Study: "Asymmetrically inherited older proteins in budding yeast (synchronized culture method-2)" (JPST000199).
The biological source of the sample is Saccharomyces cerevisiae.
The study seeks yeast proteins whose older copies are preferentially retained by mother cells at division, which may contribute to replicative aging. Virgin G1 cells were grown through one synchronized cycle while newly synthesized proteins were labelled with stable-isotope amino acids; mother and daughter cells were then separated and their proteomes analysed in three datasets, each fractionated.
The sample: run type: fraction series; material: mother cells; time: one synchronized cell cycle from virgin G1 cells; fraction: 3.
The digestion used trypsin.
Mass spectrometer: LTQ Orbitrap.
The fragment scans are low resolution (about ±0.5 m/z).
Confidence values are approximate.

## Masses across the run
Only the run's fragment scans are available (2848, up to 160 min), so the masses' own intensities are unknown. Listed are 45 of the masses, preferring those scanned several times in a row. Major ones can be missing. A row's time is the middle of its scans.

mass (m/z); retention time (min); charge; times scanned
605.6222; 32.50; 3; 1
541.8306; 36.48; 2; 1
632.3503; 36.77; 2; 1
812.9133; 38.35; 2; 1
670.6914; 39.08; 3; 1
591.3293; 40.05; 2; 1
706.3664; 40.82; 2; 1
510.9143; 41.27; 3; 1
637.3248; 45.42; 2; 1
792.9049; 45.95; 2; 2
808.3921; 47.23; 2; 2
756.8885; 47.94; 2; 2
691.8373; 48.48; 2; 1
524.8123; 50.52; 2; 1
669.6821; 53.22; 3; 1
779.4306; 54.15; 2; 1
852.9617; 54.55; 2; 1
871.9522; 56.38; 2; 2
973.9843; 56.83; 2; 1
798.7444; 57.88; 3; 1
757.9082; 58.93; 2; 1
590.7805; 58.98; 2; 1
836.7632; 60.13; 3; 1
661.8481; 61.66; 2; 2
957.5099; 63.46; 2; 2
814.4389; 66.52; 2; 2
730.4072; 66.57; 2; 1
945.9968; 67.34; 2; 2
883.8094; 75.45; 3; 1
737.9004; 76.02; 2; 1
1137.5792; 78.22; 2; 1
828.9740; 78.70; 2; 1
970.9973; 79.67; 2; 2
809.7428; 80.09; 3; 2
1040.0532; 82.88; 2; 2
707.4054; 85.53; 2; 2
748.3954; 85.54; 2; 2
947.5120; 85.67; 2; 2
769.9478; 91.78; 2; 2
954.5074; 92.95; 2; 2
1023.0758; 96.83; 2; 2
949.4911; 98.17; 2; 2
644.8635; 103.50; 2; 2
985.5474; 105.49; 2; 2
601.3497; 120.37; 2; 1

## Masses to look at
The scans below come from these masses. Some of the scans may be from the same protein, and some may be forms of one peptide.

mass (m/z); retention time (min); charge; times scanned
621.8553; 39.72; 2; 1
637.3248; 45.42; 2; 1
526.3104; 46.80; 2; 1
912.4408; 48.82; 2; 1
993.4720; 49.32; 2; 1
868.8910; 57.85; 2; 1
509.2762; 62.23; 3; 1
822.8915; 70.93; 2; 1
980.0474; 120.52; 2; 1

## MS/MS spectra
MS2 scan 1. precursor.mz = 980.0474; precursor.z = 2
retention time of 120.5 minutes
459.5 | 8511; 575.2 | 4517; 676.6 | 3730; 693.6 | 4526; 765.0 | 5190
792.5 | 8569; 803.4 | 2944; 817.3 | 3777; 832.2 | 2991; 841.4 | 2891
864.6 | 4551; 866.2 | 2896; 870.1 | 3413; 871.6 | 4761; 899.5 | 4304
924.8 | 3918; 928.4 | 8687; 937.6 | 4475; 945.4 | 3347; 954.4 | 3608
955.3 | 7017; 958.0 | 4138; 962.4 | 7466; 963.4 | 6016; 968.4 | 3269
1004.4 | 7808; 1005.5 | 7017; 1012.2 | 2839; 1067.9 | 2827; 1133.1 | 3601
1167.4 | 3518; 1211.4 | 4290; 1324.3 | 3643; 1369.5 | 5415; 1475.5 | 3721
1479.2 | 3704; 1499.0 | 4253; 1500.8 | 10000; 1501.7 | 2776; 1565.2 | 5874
What each peak is:
1500.8  b14
792.5  y7
1004.4  y9
955.3  b9
1501.7  b14 isotope
Leading candidate: NSIVEALIDIVSFVPQSK
Confidence: tentative, 60%
Competing matches: anything else (tentative, 40%)
Source protein: Coatomer subunit gamma (SEC21, P32074), if the peptide is right

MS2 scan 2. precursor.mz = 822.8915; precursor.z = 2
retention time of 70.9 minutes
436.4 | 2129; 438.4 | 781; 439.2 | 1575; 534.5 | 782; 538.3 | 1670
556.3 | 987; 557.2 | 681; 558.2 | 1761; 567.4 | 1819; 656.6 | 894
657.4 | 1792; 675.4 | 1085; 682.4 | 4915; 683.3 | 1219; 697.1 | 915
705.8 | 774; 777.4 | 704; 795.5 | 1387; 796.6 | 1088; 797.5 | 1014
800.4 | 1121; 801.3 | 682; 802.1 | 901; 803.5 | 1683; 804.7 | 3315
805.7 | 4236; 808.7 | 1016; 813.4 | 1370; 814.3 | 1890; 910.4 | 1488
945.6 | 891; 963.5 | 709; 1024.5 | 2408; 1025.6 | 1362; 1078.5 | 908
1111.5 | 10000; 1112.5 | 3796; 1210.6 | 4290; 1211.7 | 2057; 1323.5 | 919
What each peak is:
1111.5  y9
682.4  y5
1210.6  y10
1112.5  y9 isotope
1024.5  y8
436.4  y3
1211.7  y10 isotope
567.4  y4
910.4  y7
795.5  y6
1025.6  y8 isotope
683.3  y5 isotope
556.3  y9++
697.1  y12-H2O++
1078.5  b10
945.6  b9-H2O
534.5  b5
705.8  y12++
963.5  b9
777.4  y6-H2O
Leading candidate: FSSIVSNDIDMNFR
Confidence: firm, 99%
Source protein: Vacuolar transporter chaperone complex subunit 2 (VTC2, P43585)

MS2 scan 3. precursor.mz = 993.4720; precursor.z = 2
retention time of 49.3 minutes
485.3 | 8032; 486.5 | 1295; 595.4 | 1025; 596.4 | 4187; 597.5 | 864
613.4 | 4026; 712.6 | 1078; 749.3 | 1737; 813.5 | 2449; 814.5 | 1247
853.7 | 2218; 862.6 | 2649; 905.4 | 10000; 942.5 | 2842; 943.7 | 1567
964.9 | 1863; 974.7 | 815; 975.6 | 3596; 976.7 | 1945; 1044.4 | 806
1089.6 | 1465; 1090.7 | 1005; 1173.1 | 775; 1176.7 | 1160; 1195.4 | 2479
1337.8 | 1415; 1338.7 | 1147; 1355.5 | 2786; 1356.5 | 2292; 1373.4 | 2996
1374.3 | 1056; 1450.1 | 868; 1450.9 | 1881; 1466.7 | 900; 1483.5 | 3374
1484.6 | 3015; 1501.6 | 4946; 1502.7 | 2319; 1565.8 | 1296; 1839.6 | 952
What each peak is:
485.3  y5
1501.6  b13
596.4  y6-NH3
613.4  y6
1483.5  b13-H2O
1484.6  b13-H2O isotope
942.5  y9
1355.5  b12-H2O
862.6  y16++
813.5  y8
1502.7  b13 isotope
1356.5  b12-H2O isotope
853.7  y16-H2O++
1450.9  y13
943.7  y9 isotope
1089.6  y10
1565.8  y14
486.5  y5 isotope
814.5  y8 isotope
1176.7  y11
712.6  y7
595.4  y6-H2O
1090.7  y10 isotope
597.5  y6-NH3 isotope
1044.4  b9
Leading candidate: VYGTDC[Carbamidomethyl]NSFETVQPAAVK
Confidence: firm, 99%
Source protein: Probable family 17 glucosidase SCW11 (SCW11, P53189)

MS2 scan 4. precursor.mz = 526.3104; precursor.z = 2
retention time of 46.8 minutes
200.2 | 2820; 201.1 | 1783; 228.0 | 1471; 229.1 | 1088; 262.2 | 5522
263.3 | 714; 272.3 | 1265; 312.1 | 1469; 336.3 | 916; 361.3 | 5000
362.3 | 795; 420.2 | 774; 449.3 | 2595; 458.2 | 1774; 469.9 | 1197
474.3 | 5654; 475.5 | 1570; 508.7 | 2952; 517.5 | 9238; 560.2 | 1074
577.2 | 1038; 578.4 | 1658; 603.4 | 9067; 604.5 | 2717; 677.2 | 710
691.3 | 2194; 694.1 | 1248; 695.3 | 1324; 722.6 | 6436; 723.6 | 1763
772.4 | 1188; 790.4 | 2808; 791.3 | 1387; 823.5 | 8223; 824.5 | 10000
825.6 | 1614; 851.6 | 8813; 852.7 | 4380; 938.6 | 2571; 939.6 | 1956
What each peak is: nothing assigned
Leading candidate: unknown

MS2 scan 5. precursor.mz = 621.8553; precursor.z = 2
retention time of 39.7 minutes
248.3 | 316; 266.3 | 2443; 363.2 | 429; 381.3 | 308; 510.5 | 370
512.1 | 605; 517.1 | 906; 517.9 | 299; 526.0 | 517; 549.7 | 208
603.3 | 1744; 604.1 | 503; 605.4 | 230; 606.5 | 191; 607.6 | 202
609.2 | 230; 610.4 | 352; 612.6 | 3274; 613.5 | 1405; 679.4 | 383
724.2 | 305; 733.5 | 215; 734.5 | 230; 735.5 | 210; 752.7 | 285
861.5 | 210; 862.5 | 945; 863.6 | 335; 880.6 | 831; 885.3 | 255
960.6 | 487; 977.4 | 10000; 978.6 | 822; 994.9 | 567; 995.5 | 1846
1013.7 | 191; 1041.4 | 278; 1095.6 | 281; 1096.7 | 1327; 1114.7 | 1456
What each peak is:
977.4  b8
612.6  precursor-H2O++
266.3  y2
995.5  y8
603.3  b5-NH3
862.5  b7
880.6  y7
978.6  b8 isotope
960.6  b8-NH3
510.5  y4
381.3  y3
734.5  y6-H2O
605.4  y5-H2O
733.5  b6
Leading candidate: K[Label:13C(6)]LDQEIEDLK[Label:13C(6)]
Confidence: firm, 99%
Source protein: Protein CAJ1 (CAJ1, P39101)

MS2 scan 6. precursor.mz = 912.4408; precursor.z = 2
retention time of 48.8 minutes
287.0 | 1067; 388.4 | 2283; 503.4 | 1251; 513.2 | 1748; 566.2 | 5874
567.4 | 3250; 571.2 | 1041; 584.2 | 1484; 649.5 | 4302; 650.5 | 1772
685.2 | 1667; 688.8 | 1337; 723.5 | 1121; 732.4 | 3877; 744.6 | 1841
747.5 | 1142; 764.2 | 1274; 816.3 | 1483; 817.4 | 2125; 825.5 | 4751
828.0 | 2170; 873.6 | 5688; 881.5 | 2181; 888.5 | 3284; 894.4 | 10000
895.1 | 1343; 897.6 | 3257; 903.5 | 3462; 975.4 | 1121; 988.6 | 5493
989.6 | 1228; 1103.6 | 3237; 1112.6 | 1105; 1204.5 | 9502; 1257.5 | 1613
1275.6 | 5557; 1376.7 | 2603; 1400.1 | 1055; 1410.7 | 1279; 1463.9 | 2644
What each peak is:
1204.5  y10
873.6  y7
1275.6  y11
988.6  y8
825.5  y14++
732.4  y13++
903.5  precursor-H2O++
1103.6  y9
1463.9  y13
1376.7  y12
388.4  y3
744.6  y6
688.8  y12++
503.4  y4
989.6  y8 isotope
723.5  y13-H2O++
Leading candidate: SSWSTATDDELQDIKK
Confidence: firm, 99%
Source protein: Acetyl-coenzyme A synthetase 1 (ACS1, Q01574)

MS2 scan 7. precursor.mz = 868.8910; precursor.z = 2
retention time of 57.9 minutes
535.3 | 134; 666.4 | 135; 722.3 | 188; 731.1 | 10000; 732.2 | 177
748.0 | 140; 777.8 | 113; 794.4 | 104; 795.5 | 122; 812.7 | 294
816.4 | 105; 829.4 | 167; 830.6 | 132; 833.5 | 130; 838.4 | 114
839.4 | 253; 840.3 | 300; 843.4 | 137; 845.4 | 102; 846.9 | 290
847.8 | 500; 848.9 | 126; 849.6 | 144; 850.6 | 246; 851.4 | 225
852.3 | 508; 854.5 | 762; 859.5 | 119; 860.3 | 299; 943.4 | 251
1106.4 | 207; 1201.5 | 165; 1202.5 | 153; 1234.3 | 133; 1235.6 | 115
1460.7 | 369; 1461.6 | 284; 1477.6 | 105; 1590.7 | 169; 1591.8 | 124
What each peak is:
731.1  y11++
812.7  y12++
943.4  y7
1106.4  y8
1590.7  b12
535.3  y4
1591.8  b12 isotope
1477.6  b11
794.4  b6
Leading candidate: IYPEQYNYMC[Carbamidomethyl]DIK
Confidence: firm, 99%
Source protein: General transcription and DNA repair factor IIH helicase subunit XPD/RAD3 (RAD3, P06839)

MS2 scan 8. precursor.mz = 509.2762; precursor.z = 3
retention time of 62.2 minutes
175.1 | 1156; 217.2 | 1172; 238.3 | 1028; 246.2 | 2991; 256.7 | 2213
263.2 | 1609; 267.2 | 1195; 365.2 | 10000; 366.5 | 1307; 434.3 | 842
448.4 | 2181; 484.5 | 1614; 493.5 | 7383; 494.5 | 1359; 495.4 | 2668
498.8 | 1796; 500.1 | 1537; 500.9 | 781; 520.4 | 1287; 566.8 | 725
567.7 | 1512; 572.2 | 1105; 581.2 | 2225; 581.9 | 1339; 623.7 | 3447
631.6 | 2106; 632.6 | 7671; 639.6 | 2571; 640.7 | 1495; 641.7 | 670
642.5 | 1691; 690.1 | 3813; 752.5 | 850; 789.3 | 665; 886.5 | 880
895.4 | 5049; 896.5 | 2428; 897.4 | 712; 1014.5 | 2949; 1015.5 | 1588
What each peak is:
365.2  y3
632.6  y10++
690.1  y11++
1014.5  b8
495.4  y4-NH3
581.2  b9++
256.7  y4++
498.8  b8-H2O++
263.2  b2
1015.5  b8 isotope
Leading candidate: FDEK[Label:13C(6)]PDYLFLAR[Label:13C(6)]
Confidence: firm, 99%
Source protein: Casein kinase I homolog HRR25 (HRR25, P29295)

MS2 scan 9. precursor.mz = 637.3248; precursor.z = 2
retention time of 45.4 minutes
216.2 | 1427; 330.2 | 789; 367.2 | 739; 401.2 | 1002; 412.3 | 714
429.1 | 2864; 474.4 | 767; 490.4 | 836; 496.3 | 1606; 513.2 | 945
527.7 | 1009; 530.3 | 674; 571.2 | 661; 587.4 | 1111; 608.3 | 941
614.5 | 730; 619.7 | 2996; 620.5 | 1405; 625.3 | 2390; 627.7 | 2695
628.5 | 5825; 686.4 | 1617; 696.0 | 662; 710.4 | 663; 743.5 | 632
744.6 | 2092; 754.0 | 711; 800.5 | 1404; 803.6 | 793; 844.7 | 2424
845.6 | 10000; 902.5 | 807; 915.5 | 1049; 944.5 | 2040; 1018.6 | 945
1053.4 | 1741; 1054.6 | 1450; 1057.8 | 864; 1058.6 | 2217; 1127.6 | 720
What each peak is:
845.6  y7
628.5  precursor-H2O++
429.1  b4
625.3  b6-H2O
1058.6  y9
744.6  y6
944.5  y8
216.2  b2
401.2  a4
513.2  b5-NH3
330.2  b3
614.5  y5-NH3
412.3  b4-NH3
530.3  b5
Leading candidate: TNNVTLEDFSK[Label:13C(6)]
Confidence: fair, 80%
Competing matches: anything else (speculative, 20%)
Source protein: 5'-3' exoribonuclease 1 (XRN1, P22147), if the peptide is right

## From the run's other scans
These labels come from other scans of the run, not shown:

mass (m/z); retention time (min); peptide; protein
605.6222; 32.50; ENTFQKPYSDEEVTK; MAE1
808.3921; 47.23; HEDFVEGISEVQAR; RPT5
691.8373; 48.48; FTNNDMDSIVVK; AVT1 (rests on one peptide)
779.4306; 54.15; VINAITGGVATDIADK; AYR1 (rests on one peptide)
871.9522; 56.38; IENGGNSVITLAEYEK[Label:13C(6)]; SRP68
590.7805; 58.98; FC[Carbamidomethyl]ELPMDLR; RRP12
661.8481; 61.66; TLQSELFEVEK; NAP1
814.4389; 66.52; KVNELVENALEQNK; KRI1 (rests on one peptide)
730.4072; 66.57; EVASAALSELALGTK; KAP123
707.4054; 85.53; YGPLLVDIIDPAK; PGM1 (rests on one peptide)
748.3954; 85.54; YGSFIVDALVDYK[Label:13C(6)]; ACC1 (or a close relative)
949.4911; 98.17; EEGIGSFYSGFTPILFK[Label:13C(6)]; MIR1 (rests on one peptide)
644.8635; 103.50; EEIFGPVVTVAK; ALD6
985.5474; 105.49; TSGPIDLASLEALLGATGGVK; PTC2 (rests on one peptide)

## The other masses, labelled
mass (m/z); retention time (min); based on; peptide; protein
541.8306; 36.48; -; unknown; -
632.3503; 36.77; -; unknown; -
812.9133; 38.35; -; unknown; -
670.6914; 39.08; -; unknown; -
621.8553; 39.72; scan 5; K[Label:13C(6)]LDQEIEDLK[Label:13C(6)]; CAJ1
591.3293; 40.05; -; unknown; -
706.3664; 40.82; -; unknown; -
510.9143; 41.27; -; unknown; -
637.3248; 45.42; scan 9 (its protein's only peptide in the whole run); TNNVTLEDFSK[Label:13C(6)] (uncertain); XRN1, if the peptide is right (rests on one peptide)
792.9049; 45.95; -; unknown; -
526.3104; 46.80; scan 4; unknown; -
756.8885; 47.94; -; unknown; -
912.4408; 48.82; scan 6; SSWSTATDDELQDIKK; ACS1
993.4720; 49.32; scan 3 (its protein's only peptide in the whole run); VYGTDC[Carbamidomethyl]NSFETVQPAAVK; SCW11 (rests on one peptide)
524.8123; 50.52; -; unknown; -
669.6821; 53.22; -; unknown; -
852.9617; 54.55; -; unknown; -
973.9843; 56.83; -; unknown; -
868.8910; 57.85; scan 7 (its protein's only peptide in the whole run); IYPEQYNYMC[Carbamidomethyl]DIK; RAD3 (rests on one peptide)
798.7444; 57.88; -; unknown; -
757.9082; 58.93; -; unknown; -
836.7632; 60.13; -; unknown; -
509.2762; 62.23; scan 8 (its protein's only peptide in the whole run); FDEK[Label:13C(6)]PDYLFLAR[Label:13C(6)]; HRR25 (rests on one peptide)
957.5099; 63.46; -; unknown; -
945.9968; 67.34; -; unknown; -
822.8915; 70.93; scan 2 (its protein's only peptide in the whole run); FSSIVSNDIDMNFR; VTC2 (rests on one peptide)
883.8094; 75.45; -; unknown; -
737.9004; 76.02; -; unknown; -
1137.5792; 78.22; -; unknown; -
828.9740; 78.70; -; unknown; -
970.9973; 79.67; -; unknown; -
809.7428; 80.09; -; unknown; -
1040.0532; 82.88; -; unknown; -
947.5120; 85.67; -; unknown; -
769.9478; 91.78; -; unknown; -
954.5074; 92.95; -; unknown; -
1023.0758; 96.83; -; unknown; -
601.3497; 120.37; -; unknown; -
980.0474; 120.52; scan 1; NSIVEALIDIVSFVPQSK (uncertain); SEC21, if the peptide is right